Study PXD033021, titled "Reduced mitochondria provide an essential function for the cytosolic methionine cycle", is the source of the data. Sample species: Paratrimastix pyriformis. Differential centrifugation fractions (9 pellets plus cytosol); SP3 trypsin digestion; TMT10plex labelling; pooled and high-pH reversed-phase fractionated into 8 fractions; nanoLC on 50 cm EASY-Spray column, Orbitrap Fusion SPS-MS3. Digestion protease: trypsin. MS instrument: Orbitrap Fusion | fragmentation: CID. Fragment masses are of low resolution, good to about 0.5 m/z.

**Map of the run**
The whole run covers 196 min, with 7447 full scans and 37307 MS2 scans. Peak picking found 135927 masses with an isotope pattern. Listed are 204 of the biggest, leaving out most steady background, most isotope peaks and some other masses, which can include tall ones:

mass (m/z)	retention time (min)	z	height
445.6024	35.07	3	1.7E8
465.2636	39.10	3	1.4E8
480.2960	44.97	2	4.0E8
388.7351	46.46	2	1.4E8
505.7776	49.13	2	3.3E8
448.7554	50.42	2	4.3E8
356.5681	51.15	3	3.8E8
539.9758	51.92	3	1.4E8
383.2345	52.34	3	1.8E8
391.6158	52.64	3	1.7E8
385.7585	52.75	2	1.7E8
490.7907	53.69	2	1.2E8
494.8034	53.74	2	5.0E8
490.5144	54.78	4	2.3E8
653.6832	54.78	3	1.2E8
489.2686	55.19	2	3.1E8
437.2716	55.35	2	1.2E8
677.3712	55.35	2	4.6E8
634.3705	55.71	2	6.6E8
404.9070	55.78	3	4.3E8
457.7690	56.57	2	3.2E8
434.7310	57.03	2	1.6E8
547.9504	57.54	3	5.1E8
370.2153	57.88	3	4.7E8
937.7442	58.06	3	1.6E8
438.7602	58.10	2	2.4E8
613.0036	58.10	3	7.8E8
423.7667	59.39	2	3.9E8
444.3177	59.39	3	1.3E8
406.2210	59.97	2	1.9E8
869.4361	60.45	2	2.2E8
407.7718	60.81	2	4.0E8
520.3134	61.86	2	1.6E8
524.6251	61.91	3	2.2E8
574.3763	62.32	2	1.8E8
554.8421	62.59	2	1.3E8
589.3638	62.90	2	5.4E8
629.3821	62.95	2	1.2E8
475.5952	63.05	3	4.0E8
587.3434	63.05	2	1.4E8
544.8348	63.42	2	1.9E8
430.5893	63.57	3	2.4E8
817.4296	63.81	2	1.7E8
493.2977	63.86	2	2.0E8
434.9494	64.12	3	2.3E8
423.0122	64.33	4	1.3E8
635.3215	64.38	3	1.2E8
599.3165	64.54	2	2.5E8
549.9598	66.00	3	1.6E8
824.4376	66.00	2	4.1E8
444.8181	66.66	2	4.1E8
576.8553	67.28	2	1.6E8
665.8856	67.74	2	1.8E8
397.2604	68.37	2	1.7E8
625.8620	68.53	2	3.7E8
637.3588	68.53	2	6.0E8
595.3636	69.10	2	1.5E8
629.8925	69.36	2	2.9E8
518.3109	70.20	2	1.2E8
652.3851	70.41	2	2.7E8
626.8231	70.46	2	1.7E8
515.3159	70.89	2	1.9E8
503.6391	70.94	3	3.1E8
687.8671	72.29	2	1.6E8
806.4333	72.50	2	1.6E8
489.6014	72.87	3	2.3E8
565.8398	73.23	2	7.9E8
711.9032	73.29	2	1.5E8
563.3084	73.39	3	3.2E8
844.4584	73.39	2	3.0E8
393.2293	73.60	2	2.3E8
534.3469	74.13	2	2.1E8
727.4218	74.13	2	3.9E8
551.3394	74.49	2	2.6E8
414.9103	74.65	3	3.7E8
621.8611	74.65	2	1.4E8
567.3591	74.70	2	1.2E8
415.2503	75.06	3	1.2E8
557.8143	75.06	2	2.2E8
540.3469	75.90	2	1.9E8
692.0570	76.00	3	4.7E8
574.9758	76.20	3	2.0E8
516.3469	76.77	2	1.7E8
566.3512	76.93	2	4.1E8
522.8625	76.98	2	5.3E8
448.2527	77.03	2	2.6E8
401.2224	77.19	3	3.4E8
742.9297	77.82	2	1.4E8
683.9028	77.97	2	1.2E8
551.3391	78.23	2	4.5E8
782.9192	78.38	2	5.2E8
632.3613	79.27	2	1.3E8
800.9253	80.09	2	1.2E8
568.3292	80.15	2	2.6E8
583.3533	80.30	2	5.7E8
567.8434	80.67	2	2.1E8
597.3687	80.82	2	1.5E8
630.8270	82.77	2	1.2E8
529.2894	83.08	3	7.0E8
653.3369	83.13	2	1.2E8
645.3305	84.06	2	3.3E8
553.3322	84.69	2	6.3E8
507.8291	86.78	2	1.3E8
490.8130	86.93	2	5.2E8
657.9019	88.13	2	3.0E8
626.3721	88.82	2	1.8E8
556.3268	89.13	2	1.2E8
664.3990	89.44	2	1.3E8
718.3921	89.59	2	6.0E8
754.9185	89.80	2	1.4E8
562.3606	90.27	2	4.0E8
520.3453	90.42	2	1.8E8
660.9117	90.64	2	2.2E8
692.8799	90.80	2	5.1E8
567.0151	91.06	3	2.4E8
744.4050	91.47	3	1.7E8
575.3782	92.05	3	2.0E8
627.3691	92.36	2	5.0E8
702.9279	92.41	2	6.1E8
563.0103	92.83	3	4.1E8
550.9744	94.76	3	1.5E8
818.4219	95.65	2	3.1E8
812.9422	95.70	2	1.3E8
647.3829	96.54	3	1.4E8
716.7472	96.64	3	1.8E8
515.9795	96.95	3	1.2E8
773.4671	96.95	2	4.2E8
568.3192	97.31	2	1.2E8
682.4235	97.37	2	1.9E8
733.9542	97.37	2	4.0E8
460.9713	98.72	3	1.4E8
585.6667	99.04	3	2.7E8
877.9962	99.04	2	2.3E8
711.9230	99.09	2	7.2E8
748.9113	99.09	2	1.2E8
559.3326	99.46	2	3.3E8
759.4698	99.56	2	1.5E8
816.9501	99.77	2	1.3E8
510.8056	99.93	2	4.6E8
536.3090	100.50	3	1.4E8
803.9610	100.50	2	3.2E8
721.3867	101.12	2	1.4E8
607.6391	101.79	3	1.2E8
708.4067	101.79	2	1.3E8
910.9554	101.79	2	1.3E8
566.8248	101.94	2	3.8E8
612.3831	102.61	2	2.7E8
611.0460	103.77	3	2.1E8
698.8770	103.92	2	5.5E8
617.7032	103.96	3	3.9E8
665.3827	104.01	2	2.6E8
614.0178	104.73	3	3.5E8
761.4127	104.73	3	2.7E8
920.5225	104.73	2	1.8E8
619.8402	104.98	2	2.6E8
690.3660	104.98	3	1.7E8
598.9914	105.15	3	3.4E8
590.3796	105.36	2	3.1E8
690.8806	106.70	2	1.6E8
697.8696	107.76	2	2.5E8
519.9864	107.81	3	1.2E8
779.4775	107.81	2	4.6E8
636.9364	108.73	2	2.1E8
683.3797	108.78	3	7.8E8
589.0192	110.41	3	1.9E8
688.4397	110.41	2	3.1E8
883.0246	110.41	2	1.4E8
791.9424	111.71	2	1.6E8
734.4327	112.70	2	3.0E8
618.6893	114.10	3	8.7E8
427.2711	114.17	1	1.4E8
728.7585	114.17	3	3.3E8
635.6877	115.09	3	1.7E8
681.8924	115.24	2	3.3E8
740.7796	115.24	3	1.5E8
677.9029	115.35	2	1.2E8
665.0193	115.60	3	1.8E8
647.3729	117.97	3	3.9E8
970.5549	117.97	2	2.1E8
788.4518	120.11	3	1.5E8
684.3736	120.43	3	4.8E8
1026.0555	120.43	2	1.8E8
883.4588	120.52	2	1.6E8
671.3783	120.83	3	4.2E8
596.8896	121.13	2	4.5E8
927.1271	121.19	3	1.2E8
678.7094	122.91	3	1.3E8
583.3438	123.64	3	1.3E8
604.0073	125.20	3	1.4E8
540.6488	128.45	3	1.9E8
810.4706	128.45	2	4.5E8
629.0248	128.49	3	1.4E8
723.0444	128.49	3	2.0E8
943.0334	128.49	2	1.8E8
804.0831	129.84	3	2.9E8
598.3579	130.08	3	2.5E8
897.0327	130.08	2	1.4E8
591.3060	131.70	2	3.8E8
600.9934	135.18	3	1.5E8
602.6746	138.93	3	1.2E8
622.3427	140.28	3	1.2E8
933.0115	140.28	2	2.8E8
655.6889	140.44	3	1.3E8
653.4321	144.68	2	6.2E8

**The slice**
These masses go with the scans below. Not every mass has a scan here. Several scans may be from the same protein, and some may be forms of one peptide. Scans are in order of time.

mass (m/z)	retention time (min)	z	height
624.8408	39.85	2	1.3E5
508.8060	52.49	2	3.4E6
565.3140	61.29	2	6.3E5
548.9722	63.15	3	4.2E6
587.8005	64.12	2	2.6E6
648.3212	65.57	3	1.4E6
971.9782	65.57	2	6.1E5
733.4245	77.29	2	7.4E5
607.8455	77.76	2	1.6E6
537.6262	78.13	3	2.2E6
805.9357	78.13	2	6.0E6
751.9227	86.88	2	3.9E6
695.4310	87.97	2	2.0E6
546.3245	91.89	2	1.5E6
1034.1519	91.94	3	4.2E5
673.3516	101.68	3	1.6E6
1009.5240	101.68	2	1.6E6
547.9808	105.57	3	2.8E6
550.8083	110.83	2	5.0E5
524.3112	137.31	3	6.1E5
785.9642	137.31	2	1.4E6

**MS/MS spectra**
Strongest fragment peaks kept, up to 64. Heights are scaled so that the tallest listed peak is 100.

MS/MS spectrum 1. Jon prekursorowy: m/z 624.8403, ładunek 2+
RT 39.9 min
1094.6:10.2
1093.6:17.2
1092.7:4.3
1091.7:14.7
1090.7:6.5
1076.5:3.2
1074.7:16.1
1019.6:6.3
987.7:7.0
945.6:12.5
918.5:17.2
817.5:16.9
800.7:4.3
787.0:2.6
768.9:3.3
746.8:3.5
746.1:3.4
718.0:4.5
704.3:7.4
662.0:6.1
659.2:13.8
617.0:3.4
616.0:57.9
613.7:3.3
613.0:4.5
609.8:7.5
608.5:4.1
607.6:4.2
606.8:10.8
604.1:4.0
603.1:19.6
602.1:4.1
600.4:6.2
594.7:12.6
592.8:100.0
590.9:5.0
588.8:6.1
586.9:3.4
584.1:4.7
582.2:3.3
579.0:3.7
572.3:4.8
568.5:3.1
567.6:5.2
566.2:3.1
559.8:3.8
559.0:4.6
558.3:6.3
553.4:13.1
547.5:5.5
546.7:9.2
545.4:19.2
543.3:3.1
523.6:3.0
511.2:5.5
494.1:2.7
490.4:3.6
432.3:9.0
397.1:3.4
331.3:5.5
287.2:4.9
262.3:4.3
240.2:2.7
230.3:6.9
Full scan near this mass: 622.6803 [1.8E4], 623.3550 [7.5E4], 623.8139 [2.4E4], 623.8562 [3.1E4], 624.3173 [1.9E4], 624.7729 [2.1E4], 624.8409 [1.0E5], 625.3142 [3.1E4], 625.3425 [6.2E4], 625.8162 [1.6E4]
Leading candidate: (+229.16)-TTLNSAQER, 0.99
Source protein: E3 ubiquitin-protein ligase (PAPYR_5673, A0ABQ8UGX6)
Interpreted peaks: 704.3 = y(6), 918.5 = y(8), 331.3 = b(1), 545.4 = b(3), 659.2 = b(4), 945.6 = b(7), 1074.7 = b(8), 572.3 = y(5)-18, 432.3 = y(3) or b(2), 817.5 = y(7) or b(6), 616.0 = p-18^2+

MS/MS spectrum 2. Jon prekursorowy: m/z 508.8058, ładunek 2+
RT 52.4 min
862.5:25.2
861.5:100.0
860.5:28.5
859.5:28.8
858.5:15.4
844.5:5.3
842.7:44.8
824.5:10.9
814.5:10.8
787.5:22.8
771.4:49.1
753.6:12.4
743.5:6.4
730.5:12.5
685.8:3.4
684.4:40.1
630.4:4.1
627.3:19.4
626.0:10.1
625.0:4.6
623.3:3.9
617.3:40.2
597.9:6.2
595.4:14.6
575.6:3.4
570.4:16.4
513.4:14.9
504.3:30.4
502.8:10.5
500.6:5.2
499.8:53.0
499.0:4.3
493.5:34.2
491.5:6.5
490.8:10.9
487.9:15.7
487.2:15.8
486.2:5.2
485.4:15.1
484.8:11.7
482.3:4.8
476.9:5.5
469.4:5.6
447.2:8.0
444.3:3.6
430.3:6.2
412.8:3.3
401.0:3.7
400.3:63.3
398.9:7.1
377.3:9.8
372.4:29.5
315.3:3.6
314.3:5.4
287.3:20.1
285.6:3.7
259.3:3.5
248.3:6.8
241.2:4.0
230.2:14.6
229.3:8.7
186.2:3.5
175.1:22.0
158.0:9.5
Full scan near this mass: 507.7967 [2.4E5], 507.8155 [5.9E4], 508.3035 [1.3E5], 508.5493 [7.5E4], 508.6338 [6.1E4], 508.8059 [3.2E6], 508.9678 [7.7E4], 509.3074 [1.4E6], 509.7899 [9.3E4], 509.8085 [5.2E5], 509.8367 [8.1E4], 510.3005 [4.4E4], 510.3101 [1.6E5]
Leading candidate: (+229.16)-GLIGGGSAR, 0.99
Source protein: Translation initiation factor eIF2B subunit delta (PAPYR_4523, A0ABQ8UJR7)
Interpreted peaks: 175.1 = y(1), 447.2 = y(5), 504.3 = y(6), 617.3 = y(7), 730.5 = y(8), 287.3 = b(1), 400.3 = b(2), 513.4 = b(3), 570.4 = b(4), 627.3 = b(5), 684.4 = b(6), 771.4 = b(7), 842.7 = b(8), 158.0 = y(1)-17, 430.3 = y(5)-17, 486.2 = y(6)-18, 487.2 = y(6)-17, 824.5 = b(8)-18, 259.3 = a(1), 372.4 = a(2), 485.4 = a(3), 743.5 = a(7), 814.5 = a(8), 499.8 = p-18^2+

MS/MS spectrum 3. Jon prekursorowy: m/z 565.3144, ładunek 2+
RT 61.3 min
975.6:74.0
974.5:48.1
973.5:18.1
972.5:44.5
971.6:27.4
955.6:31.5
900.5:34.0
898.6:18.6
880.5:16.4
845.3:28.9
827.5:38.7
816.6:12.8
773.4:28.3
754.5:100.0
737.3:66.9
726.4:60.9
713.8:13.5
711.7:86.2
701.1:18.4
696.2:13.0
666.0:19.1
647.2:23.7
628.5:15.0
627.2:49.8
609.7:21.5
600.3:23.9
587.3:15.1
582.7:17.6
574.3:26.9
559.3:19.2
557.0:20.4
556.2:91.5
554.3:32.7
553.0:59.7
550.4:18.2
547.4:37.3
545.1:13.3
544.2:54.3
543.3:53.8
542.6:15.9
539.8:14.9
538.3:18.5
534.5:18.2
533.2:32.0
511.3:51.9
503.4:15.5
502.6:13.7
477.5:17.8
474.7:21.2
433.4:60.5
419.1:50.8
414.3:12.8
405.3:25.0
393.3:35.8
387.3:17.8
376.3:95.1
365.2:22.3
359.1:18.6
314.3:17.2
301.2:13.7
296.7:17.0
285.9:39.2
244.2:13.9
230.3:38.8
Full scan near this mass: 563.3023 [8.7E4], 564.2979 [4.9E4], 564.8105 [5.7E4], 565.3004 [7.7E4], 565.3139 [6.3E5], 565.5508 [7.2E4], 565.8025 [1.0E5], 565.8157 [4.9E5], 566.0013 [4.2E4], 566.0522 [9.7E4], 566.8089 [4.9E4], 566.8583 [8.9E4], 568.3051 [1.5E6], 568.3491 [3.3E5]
Leading candidate: (+229.16)-YYAVTAGR, 0.98
Source protein: Ribonuclease H1 N-terminal domain-containing protein (PAPYR_5539, A0ABQ8UH53)
Interpreted peaks: 503.4 = y(5), 574.3 = y(6), 737.3 = y(7), 393.3 = b(1), 627.2 = b(3), 726.4 = b(4), 827.5 = b(5), 898.6 = b(6), 955.6 = b(7), 538.3 = b(2)-18, 880.5 = b(6)-18, 365.2 = a(1)

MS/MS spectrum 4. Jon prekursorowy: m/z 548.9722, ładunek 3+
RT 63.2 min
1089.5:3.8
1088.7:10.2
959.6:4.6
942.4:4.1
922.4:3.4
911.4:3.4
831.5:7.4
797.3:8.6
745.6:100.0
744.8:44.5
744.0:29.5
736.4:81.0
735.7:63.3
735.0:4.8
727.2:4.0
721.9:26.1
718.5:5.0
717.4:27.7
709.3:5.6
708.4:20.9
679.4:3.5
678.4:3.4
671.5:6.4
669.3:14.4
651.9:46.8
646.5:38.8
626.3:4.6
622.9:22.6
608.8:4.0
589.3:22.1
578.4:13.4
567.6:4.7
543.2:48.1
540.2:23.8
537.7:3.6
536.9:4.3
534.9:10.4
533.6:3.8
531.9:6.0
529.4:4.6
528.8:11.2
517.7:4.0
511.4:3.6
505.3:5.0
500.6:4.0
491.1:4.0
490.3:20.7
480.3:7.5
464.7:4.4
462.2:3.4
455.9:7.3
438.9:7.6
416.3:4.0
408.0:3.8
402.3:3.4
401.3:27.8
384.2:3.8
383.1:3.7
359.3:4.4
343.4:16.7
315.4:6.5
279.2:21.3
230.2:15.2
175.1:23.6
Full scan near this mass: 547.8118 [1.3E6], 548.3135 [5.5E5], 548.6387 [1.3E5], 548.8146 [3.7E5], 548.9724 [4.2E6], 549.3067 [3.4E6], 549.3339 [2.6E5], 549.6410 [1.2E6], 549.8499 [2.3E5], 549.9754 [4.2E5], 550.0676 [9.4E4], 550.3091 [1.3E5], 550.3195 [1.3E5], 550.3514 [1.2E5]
Leading candidate: (+229.16)-LFVGANQERPER, 0.99
Source protein: E3 ubiquitin-protein ligase (PAPYR_5673, A0ABQ8UGX6)
Interpreted peaks: 175.1 = y(1), 401.3 = y(3), 279.2 = y(4)^2+, 464.7 = y(7)^2+, 500.6 = y(8)^2+, 528.8 = y(9)^2+, 578.4 = y(10)^2+, 651.9 = y(11)^2+, 343.4 = b(1), 490.3 = b(2), 589.3 = b(3), 646.5 = b(4), 717.4 = b(5), 831.5 = b(6), 416.3 = b(6)^2+, 959.6 = b(7), 480.3 = b(7)^2+, 1088.7 = b(8), 622.9 = b(9)^2+, 671.5 = b(10)^2+, 735.7 = b(11)^2+, 383.1 = y(3)-18, 384.2 = y(3)-17, 540.2 = y(4)-17, 669.3 = y(5)-17, 315.4 = a(1), 543.2 = p-18^3+, 402.3 = y(3) isotope, 491.1 = b(2) isotope, 718.5 = b(5) isotope, 1089.5 = b(8) isotope

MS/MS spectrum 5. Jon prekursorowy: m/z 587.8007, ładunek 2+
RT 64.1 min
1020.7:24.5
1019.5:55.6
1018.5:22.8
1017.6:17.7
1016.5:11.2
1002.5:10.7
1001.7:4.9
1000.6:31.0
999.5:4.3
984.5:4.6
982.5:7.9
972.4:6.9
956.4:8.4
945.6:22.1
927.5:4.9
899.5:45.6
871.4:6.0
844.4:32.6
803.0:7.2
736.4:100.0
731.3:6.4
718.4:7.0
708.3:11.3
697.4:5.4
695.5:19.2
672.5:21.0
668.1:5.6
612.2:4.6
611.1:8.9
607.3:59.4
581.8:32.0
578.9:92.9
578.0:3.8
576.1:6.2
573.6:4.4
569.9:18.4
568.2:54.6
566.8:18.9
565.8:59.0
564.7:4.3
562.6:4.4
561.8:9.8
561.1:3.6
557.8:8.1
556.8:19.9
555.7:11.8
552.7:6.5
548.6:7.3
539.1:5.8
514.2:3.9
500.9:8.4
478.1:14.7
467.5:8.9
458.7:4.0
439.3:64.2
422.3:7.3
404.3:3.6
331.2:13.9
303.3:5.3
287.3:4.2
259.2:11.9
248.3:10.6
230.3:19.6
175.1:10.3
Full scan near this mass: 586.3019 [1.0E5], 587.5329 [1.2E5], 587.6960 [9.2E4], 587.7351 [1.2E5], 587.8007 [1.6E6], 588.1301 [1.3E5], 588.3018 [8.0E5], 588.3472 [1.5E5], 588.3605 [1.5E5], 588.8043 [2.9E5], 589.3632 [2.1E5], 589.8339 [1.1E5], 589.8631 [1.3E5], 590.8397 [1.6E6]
Leading candidate: (+229.16)-TFEEYTR, 0.99
Source protein: E3 ubiquitin-protein ligase (PAPYR_5673, A0ABQ8UGX6)
Interpreted peaks: 175.1 = y(1), 439.3 = y(3), 568.2 = y(4), 697.4 = y(5), 844.4 = y(6), 331.2 = b(1), 478.1 = b(2), 607.3 = b(3), 736.4 = b(4), 899.5 = b(5), 1000.6 = b(6), 259.2 = y(2)-17, 422.3 = y(3)-17, 718.4 = b(4)-18, 982.5 = b(6)-18, 303.3 = a(1), 871.4 = a(5), 972.4 = a(6), 578.9 = p-18^2+, 1001.7 = b(6) isotope

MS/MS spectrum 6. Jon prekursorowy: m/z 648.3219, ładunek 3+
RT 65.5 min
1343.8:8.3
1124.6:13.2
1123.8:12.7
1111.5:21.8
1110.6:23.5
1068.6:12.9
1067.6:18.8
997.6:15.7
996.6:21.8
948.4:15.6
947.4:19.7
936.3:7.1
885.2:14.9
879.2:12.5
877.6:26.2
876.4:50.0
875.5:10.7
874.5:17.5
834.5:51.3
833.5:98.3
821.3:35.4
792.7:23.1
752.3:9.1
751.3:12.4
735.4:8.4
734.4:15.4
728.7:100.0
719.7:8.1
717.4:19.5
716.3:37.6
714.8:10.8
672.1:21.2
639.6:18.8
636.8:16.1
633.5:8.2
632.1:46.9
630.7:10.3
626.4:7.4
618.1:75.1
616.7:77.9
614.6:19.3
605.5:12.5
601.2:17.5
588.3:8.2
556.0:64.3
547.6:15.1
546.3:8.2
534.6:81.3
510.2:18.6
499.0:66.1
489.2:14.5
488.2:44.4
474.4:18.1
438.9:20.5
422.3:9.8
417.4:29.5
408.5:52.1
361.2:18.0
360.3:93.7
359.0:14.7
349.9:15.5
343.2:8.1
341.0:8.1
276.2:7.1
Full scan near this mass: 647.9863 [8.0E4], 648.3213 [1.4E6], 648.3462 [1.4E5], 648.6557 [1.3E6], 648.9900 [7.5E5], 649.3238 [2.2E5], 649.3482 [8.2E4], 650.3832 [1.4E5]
Leading candidate: (+229.16)-TTNSTVYAC(+57.02)DIQGQR, 0.99
Source protein: Protein kinase domain-containing protein (PAPYR_13102, A0ABQ8U526)
Interpreted peaks: 360.3 = y(3), 488.2 = y(4), 601.2 = y(5), 716.3 = y(6), 876.4 = y(7), 438.9 = y(7)^2+, 947.4 = y(8), 474.4 = y(8)^2+, 1110.6 = y(9), 556.0 = y(9)^2+, 546.3 = b(3), 734.4 = b(5), 833.5 = b(6), 417.4 = b(6)^2+, 996.6 = b(7), 499.0 = b(7)^2+, 1067.6 = b(8), 534.6 = b(8)^2+, 614.6 = b(9)^2+, 672.1 = b(10)^2+, 728.7 = b(11)^2+, 792.7 = b(12)^2+, 821.3 = b(13)^2+, 885.2 = b(14)^2+, 343.2 = y(3)-17, 605.5 = y(10)^2+ or b(9)-18^2+, 361.2 = y(3) isotope, 489.2 = y(4) isotope, 717.4 = y(6) isotope, 735.4 = b(5) isotope, 834.5 = b(6) isotope, 877.6 = y(7) isotope, 997.6 = b(7) isotope, 1068.6 = b(8) isotope

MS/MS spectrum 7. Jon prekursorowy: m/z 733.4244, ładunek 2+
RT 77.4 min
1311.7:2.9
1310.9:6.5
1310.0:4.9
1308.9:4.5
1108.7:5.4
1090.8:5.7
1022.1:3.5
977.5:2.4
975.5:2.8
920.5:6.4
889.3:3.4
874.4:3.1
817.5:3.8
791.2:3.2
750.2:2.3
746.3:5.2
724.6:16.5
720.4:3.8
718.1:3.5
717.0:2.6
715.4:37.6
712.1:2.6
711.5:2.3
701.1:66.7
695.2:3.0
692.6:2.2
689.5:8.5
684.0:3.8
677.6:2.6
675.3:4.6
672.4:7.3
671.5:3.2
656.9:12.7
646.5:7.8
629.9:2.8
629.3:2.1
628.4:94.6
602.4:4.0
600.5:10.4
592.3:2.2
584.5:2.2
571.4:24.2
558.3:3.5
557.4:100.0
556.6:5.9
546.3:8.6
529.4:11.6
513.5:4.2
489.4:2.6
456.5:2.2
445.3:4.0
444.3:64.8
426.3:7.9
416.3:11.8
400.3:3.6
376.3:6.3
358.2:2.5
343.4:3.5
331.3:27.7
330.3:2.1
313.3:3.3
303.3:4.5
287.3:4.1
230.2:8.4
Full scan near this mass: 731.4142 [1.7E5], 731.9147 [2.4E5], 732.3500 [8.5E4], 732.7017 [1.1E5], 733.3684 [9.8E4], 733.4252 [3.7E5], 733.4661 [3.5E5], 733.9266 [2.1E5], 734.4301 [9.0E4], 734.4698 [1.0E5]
Leading candidate: (+229.16)-QSFQAEGLK(+229.16), 0.90
Source protein: Protein kinase domain-containing protein (PAPYR_13102, A0ABQ8U526)
Interpreted peaks: 376.3 = y(1), 489.4 = y(2), 546.3 = y(3), 675.3 = y(4), 1108.7 = y(8), 592.3 = b(3), 720.4 = b(4), 920.5 = b(6), 977.5 = b(7), 529.4 = y(3)-17, 330.3 = a(1), 724.6 = p-18^2+

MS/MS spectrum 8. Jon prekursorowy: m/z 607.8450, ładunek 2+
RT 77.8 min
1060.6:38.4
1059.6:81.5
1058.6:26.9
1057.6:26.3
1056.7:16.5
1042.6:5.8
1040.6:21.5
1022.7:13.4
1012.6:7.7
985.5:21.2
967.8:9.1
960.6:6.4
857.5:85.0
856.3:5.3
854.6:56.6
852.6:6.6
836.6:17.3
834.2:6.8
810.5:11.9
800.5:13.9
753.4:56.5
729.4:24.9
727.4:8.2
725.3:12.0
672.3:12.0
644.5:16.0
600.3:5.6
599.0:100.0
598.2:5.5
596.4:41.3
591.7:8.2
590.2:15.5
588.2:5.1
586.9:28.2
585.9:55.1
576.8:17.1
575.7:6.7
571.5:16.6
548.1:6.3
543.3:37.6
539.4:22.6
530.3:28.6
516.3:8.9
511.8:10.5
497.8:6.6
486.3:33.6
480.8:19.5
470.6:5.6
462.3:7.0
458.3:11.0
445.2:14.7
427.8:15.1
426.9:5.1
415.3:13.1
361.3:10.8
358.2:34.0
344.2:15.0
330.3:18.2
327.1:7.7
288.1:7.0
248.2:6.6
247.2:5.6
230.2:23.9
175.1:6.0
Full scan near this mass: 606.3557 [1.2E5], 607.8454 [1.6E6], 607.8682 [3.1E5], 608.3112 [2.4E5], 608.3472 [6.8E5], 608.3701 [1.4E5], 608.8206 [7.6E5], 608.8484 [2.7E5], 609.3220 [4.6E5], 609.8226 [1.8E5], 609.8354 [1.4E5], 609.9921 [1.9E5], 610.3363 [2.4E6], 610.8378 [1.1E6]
Leading candidate: (+229.16)-QGAGPLTWR, 0.99
Source protein: E3 ubiquitin-protein ligase (PAPYR_5673, A0ABQ8UGX6)
Interpreted peaks: 175.1 = y(1), 361.3 = y(2), 462.3 = y(3), 288.1 = y(4)^2+, 672.3 = y(5), 729.4 = y(6), 800.5 = y(7), 857.5 = y(8), 358.2 = b(1), 415.3 = b(2), 486.3 = b(3), 543.3 = b(4), 753.4 = b(6), 854.6 = b(7), 1040.6 = b(8), 344.2 = y(2)-17, 445.2 = y(3)-17, 330.3 = a(1), 458.3 = a(3), 1012.6 = a(8), 599.0 = p-18^2+

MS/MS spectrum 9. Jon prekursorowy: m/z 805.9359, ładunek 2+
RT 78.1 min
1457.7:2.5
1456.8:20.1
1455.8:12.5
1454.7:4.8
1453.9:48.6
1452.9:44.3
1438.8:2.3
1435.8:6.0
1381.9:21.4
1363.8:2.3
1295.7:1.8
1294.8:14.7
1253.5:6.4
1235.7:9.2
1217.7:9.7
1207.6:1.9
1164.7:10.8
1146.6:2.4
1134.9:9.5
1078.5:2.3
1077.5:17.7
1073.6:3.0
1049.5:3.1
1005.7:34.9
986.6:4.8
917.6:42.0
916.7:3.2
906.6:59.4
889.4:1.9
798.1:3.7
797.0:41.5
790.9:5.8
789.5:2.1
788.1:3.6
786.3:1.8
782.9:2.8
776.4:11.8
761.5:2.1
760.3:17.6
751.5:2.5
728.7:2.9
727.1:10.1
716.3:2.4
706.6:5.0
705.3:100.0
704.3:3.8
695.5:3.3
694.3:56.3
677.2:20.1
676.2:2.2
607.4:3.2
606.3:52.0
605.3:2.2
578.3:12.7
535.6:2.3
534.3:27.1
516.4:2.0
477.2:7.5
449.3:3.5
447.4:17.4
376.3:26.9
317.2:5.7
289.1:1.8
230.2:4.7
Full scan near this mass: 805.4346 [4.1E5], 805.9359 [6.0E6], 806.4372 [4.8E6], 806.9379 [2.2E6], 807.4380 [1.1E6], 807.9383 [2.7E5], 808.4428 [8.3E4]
Leading candidate: (+229.16)-SC(+57.02)EVVLC(+57.02)SAK(+229.16), 0.99
Source protein: Rho family small GTPase (PAPYR_1929, A0ABQ8URM4)
Interpreted peaks: 376.3 = y(1), 447.4 = y(2), 534.3 = y(3), 694.3 = y(4), 906.6 = y(6), 1005.7 = y(7), 1134.9 = y(8), 1294.8 = y(9), 317.2 = b(1), 477.2 = b(2), 606.3 = b(3), 705.3 = b(4), 917.6 = b(6), 1077.5 = b(7), 1164.7 = b(8), 1235.7 = b(9), 516.4 = y(3)-18, 789.5 = y(5)-18, 786.3 = b(5)-18, 1146.6 = b(8)-18, 1217.7 = b(9)-18, 289.1 = a(1), 449.3 = a(2), 578.3 = a(3), 776.4 = a(5), 1049.5 = a(7), 677.2 = a(4) or y(4)-17, 797.0 = p-18^2+, 607.4 = b(3) isotope, 695.5 = y(4) isotope, 1078.5 = b(7) isotope, 1295.7 = y(9) isotope

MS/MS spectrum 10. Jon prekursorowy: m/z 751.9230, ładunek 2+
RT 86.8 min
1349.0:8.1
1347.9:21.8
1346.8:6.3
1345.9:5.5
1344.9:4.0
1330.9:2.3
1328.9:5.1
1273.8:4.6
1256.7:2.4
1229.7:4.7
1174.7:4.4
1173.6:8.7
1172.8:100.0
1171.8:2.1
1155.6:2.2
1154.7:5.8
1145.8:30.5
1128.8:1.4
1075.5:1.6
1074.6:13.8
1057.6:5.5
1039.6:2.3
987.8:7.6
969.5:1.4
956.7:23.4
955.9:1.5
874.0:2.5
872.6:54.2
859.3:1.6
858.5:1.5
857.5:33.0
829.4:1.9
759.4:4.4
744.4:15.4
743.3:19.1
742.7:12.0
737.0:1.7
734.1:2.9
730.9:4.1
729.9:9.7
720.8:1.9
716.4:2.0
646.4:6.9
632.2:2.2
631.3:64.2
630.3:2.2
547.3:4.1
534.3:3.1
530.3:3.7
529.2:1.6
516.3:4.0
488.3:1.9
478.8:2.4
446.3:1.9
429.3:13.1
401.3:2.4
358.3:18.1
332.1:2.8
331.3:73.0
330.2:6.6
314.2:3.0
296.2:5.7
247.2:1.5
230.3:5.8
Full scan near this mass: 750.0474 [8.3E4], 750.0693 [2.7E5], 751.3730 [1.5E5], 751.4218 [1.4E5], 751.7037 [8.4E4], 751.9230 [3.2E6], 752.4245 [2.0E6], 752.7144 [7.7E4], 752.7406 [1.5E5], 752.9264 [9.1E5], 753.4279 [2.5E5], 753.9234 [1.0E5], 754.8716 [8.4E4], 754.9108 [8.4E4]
Leading candidate: (+229.16)-QASDLIVTDGVR, 0.99
Source protein: Translation initiation factor eIF2B subunit delta (PAPYR_4523, A0ABQ8UJR7)
Interpreted peaks: 331.3 = y(3), 446.3 = y(4), 547.3 = y(5), 646.4 = y(6), 759.4 = y(7), 872.6 = y(8), 1074.6 = y(10), 1145.8 = y(11), 358.3 = b(1), 429.3 = b(2), 516.3 = b(3), 631.3 = b(4), 857.5 = b(6), 956.7 = b(7), 1172.8 = b(9), 1229.7 = b(10), 1328.9 = b(11), 314.2 = y(3)-17, 530.3 = y(5)-17, 969.5 = y(9)-18, 1039.6 = b(8)-18, 1154.7 = b(9)-18, 330.2 = a(1), 401.3 = a(2), 488.3 = a(3), 632.2 = b(4) isotope, 858.5 = b(6) isotope, 1075.5 = y(10) isotope, 1173.6 = b(9) isotope

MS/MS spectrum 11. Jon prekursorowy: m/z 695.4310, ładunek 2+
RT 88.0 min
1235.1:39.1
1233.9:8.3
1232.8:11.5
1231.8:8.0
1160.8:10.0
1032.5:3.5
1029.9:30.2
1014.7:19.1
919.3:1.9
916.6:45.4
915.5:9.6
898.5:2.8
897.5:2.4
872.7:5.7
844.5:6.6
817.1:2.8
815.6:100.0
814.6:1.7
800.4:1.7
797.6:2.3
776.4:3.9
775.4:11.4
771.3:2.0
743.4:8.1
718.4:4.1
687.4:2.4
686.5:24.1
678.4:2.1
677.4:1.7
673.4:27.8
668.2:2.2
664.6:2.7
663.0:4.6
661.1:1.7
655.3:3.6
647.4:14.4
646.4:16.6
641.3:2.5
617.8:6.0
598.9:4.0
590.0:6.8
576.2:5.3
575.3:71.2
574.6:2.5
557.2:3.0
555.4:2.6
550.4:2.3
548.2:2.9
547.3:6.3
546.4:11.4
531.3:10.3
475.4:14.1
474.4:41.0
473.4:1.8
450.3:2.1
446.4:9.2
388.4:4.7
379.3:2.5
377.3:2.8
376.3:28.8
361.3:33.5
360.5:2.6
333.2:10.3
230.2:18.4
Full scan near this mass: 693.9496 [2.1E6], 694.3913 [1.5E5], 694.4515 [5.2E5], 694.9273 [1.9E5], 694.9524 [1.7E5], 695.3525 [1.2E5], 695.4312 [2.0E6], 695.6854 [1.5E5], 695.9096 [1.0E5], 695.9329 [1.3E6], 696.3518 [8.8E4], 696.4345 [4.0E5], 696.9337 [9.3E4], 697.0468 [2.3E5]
Leading candidate: (+229.16)-MITPATAVK(+229.16), 0.99
Source protein: E3 ubiquitin-protein ligase (PAPYR_5673, A0ABQ8UGX6)
Interpreted peaks: 376.3 = y(1), 475.4 = y(2), 546.4 = y(3), 718.4 = y(5), 815.6 = y(6), 916.6 = y(7), 1029.9 = y(8), 361.3 = b(1), 474.4 = b(2), 575.3 = b(3), 743.4 = b(5), 844.5 = b(6), 915.5 = b(7), 1014.7 = b(8), 797.6 = y(6)-18, 557.2 = b(3)-18, 897.5 = b(7)-18, 333.2 = a(1), 446.4 = a(2), 686.5 = p-18^2+, 377.3 = y(1) isotope, 576.2 = b(3) isotope

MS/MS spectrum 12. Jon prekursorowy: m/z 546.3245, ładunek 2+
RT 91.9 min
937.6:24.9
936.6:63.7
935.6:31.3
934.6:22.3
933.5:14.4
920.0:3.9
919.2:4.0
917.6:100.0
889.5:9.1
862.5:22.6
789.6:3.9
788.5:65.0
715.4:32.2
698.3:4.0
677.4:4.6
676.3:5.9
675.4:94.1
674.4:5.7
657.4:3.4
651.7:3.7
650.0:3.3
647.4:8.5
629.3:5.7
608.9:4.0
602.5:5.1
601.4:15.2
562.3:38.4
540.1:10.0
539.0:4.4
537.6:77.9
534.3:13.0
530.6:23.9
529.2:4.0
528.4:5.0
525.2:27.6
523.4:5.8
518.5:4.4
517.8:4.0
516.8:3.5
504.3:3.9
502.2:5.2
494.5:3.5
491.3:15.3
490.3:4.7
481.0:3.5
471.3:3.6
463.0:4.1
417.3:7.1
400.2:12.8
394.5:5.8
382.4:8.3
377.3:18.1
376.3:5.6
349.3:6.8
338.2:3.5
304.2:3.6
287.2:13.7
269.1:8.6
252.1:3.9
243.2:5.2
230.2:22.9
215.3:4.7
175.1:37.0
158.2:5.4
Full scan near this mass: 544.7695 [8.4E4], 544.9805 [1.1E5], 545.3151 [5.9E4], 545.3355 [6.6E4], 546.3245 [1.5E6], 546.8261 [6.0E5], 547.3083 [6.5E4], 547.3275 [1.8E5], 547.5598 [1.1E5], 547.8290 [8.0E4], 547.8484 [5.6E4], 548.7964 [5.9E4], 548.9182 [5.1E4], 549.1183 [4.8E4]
Leading candidate: (+229.16)-FNAILER, 0.99
Source protein: E3 ubiquitin-protein ligase (PAPYR_5673, A0ABQ8UGX6)
Interpreted peaks: 175.1 = y(1), 304.2 = y(2), 417.3 = y(3), 601.4 = y(5), 715.4 = y(6), 377.3 = b(1), 491.3 = b(2), 562.3 = b(3), 675.4 = b(4), 788.5 = b(5), 917.6 = b(6), 158.2 = y(1)-17, 287.2 = y(2)-17, 400.2 = y(3)-17, 698.3 = y(6)-17, 657.4 = b(4)-18, 349.3 = a(1), 534.3 = a(3), 647.4 = a(4), 889.5 = a(6), 537.6 = p-18^2+, 602.5 = y(5) isotope, 676.3 = b(4) isotope, 789.6 = b(5) isotope

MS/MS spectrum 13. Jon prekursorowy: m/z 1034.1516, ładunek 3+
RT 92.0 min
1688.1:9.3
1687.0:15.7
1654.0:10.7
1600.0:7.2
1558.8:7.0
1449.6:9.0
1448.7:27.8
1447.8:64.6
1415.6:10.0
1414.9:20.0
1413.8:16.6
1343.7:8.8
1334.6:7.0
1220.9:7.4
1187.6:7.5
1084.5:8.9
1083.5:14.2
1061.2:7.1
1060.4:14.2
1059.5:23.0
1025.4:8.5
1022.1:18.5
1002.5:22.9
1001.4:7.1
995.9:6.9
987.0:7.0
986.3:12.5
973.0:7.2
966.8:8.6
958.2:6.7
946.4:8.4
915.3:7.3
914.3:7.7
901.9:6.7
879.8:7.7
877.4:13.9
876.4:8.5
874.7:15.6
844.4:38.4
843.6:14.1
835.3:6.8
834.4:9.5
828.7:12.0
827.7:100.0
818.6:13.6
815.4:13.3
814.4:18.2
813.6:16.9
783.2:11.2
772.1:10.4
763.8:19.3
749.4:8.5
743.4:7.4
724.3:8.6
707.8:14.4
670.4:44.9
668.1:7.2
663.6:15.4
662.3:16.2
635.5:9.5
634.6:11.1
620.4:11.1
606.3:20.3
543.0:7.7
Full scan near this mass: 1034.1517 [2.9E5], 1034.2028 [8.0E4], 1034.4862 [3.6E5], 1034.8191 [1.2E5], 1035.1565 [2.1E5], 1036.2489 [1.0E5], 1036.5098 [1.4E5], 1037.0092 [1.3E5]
Leading candidate: (+229.16)-YVQYYHQGAWQPYQGPAGDAESEAR, 0.99
Source protein: E3 ubiquitin-protein ligase (PAPYR_5673, A0ABQ8UGX6)
Interpreted peaks: 662.3 = y(6), 834.4 = y(8), 1002.5 = y(10), 1059.5 = y(11), 1187.6 = y(12), 1447.8 = y(14), 724.3 = y(14)^2+, 620.4 = b(3), 946.4 = b(5), 1083.5 = b(6), 606.3 = b(7)^2+, 670.4 = b(9)^2+, 876.4 = b(12)^2+, 1558.8 = y(15)-17, 827.7 = y(22)^3+ or b(11)^2+, 1060.4 = y(11) isotope, 1084.5 = b(6) isotope, 1448.7 = y(14) isotope

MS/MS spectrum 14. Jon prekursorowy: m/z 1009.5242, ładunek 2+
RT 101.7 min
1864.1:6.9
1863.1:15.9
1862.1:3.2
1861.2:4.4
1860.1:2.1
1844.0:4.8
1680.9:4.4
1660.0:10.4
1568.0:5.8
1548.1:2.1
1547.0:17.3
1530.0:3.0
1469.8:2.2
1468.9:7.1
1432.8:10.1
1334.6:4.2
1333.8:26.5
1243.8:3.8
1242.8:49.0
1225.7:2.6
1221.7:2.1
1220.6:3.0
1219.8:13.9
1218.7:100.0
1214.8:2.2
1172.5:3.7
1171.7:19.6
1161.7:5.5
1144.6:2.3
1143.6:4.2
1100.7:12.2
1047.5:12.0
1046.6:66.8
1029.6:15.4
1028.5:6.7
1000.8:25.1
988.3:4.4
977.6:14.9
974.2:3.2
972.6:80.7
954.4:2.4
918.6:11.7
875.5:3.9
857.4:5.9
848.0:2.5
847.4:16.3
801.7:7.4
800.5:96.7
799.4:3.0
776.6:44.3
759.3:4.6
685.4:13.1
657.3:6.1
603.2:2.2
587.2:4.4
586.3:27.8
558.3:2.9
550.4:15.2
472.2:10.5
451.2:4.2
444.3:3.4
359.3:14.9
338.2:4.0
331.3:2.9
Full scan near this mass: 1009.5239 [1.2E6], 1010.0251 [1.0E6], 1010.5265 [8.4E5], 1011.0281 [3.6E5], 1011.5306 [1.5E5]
Leading candidate: (+229.16)-ELNVDGDQAAPEVIYR, 0.99
Source protein: E3 ubiquitin-protein ligase (PAPYR_5673, A0ABQ8UGX6)
Interpreted peaks: 338.2 = y(2), 550.4 = y(4), 776.6 = y(6), 918.6 = y(8), 1046.6 = y(9), 1161.7 = y(10), 1218.7 = y(11), 1333.8 = y(12), 1432.8 = y(13), 1547.0 = y(14), 1660.0 = y(15), 359.3 = b(1), 472.2 = b(2), 586.3 = b(3), 685.4 = b(4), 800.5 = b(5), 972.6 = b(7), 1100.7 = b(8), 1171.7 = b(9), 1242.8 = b(10), 1468.9 = b(12), 1568.0 = b(13), 1680.9 = b(14), 1844.0 = b(15), 1029.6 = y(9)-17, 1530.0 = y(14)-17, 1225.7 = b(10)-17, 331.3 = a(1), 444.3 = a(2), 1000.8 = p-18^2+, 587.2 = b(3) isotope, 1047.5 = y(9) isotope, 1172.5 = b(9) isotope, 1219.8 = y(11) isotope, 1243.8 = b(10) isotope, 1334.6 = y(12) isotope, 1469.8 = b(12) isotope, 1548.1 = y(14) isotope

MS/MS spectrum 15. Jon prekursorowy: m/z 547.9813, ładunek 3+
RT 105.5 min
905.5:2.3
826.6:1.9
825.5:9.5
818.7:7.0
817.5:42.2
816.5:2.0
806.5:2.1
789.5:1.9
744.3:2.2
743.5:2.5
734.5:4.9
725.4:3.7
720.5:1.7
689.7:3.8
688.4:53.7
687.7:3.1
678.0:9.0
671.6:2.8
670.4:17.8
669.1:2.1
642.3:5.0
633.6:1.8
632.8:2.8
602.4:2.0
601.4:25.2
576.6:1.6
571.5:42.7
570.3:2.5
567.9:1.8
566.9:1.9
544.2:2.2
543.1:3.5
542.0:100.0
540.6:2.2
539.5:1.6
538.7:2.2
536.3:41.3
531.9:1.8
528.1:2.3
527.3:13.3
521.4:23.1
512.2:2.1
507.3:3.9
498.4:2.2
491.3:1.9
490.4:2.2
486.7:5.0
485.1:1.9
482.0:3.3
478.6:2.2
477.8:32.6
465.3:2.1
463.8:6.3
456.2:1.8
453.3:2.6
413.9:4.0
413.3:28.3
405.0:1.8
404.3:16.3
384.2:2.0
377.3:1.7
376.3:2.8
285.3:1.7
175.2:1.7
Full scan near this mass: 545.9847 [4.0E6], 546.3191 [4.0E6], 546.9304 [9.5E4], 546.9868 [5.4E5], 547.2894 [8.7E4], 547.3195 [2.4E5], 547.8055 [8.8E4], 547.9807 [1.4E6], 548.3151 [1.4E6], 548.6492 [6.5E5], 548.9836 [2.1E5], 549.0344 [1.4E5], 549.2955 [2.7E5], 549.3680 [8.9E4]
Leading candidate: (+229.16)-LLDVFHSGGQALR, 0.99
Source protein: E3 ubiquitin-protein ligase (PAPYR_5673, A0ABQ8UGX6)
Interpreted peaks: 601.4 = y(6), 688.4 = y(7), 825.5 = y(8), 413.3 = y(8)^2+, 486.7 = y(9)^2+, 536.3 = y(10)^2+, 571.5 = b(3), 817.5 = b(5), 477.8 = b(6)^2+, 521.4 = b(7)^2+, 678.0 = b(11)^2+, 734.5 = b(12)^2+, 404.3 = y(8)-18^2+, 527.3 = y(10)-18^2+ or y(5)-17, 670.4 = b(4) or y(7)-18, 542.0 = p-18^3+, 602.4 = y(6) isotope, 818.7 = b(5) isotope, 826.6 = y(8) isotope

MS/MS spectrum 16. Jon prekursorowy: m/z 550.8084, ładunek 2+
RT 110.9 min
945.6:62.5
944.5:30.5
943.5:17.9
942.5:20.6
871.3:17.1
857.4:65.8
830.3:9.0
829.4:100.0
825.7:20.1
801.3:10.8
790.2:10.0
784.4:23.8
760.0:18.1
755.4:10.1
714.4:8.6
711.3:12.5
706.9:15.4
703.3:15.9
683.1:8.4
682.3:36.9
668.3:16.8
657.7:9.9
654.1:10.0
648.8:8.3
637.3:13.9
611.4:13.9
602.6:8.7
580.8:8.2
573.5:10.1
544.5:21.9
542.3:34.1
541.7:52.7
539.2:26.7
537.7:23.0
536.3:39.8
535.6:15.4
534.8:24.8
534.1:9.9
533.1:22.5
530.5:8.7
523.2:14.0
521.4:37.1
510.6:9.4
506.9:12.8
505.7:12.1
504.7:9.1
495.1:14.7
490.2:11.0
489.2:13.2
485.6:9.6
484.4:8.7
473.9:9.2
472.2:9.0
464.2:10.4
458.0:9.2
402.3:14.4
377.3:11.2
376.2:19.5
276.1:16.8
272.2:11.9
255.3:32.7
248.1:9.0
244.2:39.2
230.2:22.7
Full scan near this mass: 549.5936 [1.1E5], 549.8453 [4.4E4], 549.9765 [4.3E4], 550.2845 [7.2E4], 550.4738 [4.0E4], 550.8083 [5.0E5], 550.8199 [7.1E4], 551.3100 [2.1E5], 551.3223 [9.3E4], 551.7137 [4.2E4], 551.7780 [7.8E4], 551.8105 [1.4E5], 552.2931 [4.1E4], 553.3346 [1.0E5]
Leading candidate: (+229.16)-SFFAFPR, 0.95
Source protein: Protein kinase domain-containing protein (PAPYR_13102, A0ABQ8U526)
Interpreted peaks: 272.2 = y(2), 637.3 = y(5), 784.4 = y(6), 464.2 = b(2), 611.4 = b(3), 682.3 = b(4), 829.4 = b(5), 541.7 = p-18^2+, 683.1 = b(4) isotope, 830.3 = b(5) isotope

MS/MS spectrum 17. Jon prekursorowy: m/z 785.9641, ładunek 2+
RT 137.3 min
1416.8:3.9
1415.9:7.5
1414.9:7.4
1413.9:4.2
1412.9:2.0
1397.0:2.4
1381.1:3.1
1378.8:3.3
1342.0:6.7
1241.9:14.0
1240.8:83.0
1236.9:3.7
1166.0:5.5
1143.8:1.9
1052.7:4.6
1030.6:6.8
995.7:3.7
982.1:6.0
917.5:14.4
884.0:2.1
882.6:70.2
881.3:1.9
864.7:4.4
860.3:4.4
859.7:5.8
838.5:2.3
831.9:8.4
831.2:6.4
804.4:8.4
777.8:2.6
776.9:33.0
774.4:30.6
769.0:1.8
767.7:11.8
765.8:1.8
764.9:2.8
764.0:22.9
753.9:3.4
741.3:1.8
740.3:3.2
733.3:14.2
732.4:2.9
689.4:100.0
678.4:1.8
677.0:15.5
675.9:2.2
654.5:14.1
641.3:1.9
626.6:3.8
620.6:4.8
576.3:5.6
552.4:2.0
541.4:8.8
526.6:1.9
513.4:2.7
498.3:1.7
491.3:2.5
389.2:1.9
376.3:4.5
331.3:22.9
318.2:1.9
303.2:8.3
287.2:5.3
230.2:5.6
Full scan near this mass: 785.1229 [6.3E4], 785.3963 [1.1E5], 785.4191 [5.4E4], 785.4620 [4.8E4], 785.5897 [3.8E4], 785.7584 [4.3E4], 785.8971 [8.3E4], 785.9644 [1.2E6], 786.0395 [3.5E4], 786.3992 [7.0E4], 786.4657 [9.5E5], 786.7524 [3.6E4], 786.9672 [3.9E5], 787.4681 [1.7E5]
Leading candidate: (+229.16)-TPLILDLGLAC(+57.02)R, 0.99
Source protein: Protein kinase domain-containing protein (PAPYR_13102, A0ABQ8U526)
Interpreted peaks: 576.3 = y(5), 689.4 = y(6), 804.4 = y(7), 917.5 = y(8), 1030.6 = y(9), 1240.8 = y(11), 331.3 = b(1), 541.4 = b(3), 654.5 = b(4), 767.7 = b(5), 882.6 = b(6), 995.7 = b(7), 1052.7 = b(8), 1236.9 = b(10), 1397.0 = b(11), 318.2 = y(2)-17, 864.7 = b(6)-18, 1378.8 = b(11)-18, 303.2 = a(1), 513.4 = a(3), 626.6 = a(4), 776.9 = p-18^2+, 1241.9 = y(11) isotope

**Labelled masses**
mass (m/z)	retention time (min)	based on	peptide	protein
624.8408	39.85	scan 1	(+229.16)-TTLNSAQER	E3 ubiquitin-protein ligase (A0ABQ8UGX6)
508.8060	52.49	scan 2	(+229.16)-GLIGGGSAR	Translation initiation factor eIF2B subunit delta (A0ABQ8UJR7)
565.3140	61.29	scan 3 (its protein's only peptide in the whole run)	(+229.16)-YYAVTAGR	Ribonuclease H1 N-terminal domain-containing protein (A0ABQ8UH53) (rests on one peptide)
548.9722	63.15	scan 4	(+229.16)-LFVGANQERPER	E3 ubiquitin-protein ligase (A0ABQ8UGX6)
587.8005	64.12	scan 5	(+229.16)-TFEEYTR	E3 ubiquitin-protein ligase (A0ABQ8UGX6)
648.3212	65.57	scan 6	(+229.16)-TTNSTVYAC(+57.02)DIQGQR	Protein kinase domain-containing protein (A0ABQ8U526)
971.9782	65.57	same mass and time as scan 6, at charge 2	(+229.16)-TTNSTVYAC(+57.02)DIQGQR	Protein kinase domain-containing protein (A0ABQ8U526)
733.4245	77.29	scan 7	(+229.16)-QSFQAEGLK(+229.16)	Protein kinase domain-containing protein (A0ABQ8U526)
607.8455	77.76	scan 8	(+229.16)-QGAGPLTWR	E3 ubiquitin-protein ligase (A0ABQ8UGX6)
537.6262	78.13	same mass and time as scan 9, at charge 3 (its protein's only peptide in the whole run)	(+229.16)-SC(+57.02)EVVLC(+57.02)SAK(+229.16)	Rho family small GTPase (A0ABQ8URM4) (rests on one peptide)
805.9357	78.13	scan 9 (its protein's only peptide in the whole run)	(+229.16)-SC(+57.02)EVVLC(+57.02)SAK(+229.16)	Rho family small GTPase (A0ABQ8URM4) (rests on one peptide)
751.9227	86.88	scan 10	(+229.16)-QASDLIVTDGVR	Translation initiation factor eIF2B subunit delta (A0ABQ8UJR7)
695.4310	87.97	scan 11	(+229.16)-MITPATAVK(+229.16)	E3 ubiquitin-protein ligase (A0ABQ8UGX6)
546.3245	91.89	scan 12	(+229.16)-FNAILER	E3 ubiquitin-protein ligase (A0ABQ8UGX6)
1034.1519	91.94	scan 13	(+229.16)-YVQYYHQGAWQPYQGPAGDAESEAR	E3 ubiquitin-protein ligase (A0ABQ8UGX6)
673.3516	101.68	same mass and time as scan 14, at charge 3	(+229.16)-ELNVDGDQAAPEVIYR	E3 ubiquitin-protein ligase (A0ABQ8UGX6)
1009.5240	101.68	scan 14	(+229.16)-ELNVDGDQAAPEVIYR	E3 ubiquitin-protein ligase (A0ABQ8UGX6)
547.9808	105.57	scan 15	(+229.16)-LLDVFHSGGQALR	E3 ubiquitin-protein ligase (A0ABQ8UGX6)
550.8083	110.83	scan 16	(+229.16)-SFFAFPR	Protein kinase domain-containing protein (A0ABQ8U526)
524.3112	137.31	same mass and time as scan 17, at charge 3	(+229.16)-TPLILDLGLAC(+57.02)R	Protein kinase domain-containing protein (A0ABQ8U526)
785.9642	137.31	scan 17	(+229.16)-TPLILDLGLAC(+57.02)R	Protein kinase domain-containing protein (A0ABQ8U526)

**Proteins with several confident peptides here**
- Scans 1, 4, 5, 8, 11, 12, 13, 14 and 15: 9 peptides of E3 ubiquitin-protein ligase (PAPYR_5673, A0ABQ8UGX6). These scans cover residues 4151-4162, 4512-4540, 5025-5031, 5223-5238, 5251-5259, 5388-5396 and 5855-5879 of its 5991 residues.
- Scans 2 and 10: 2 peptides of Translation initiation factor eIF2B subunit delta (PAPYR_4523, A0ABQ8UJR7). These scans cover residues 26-34 and 123-134 of its 342 residues.
- Scans 6, 7, 16 and 17: 4 peptides of Protein kinase domain-containing protein (PAPYR_13102, A0ABQ8U526). These scans cover residues 62-68, 107-115, 266-280 and 381-392 of its 507 residues.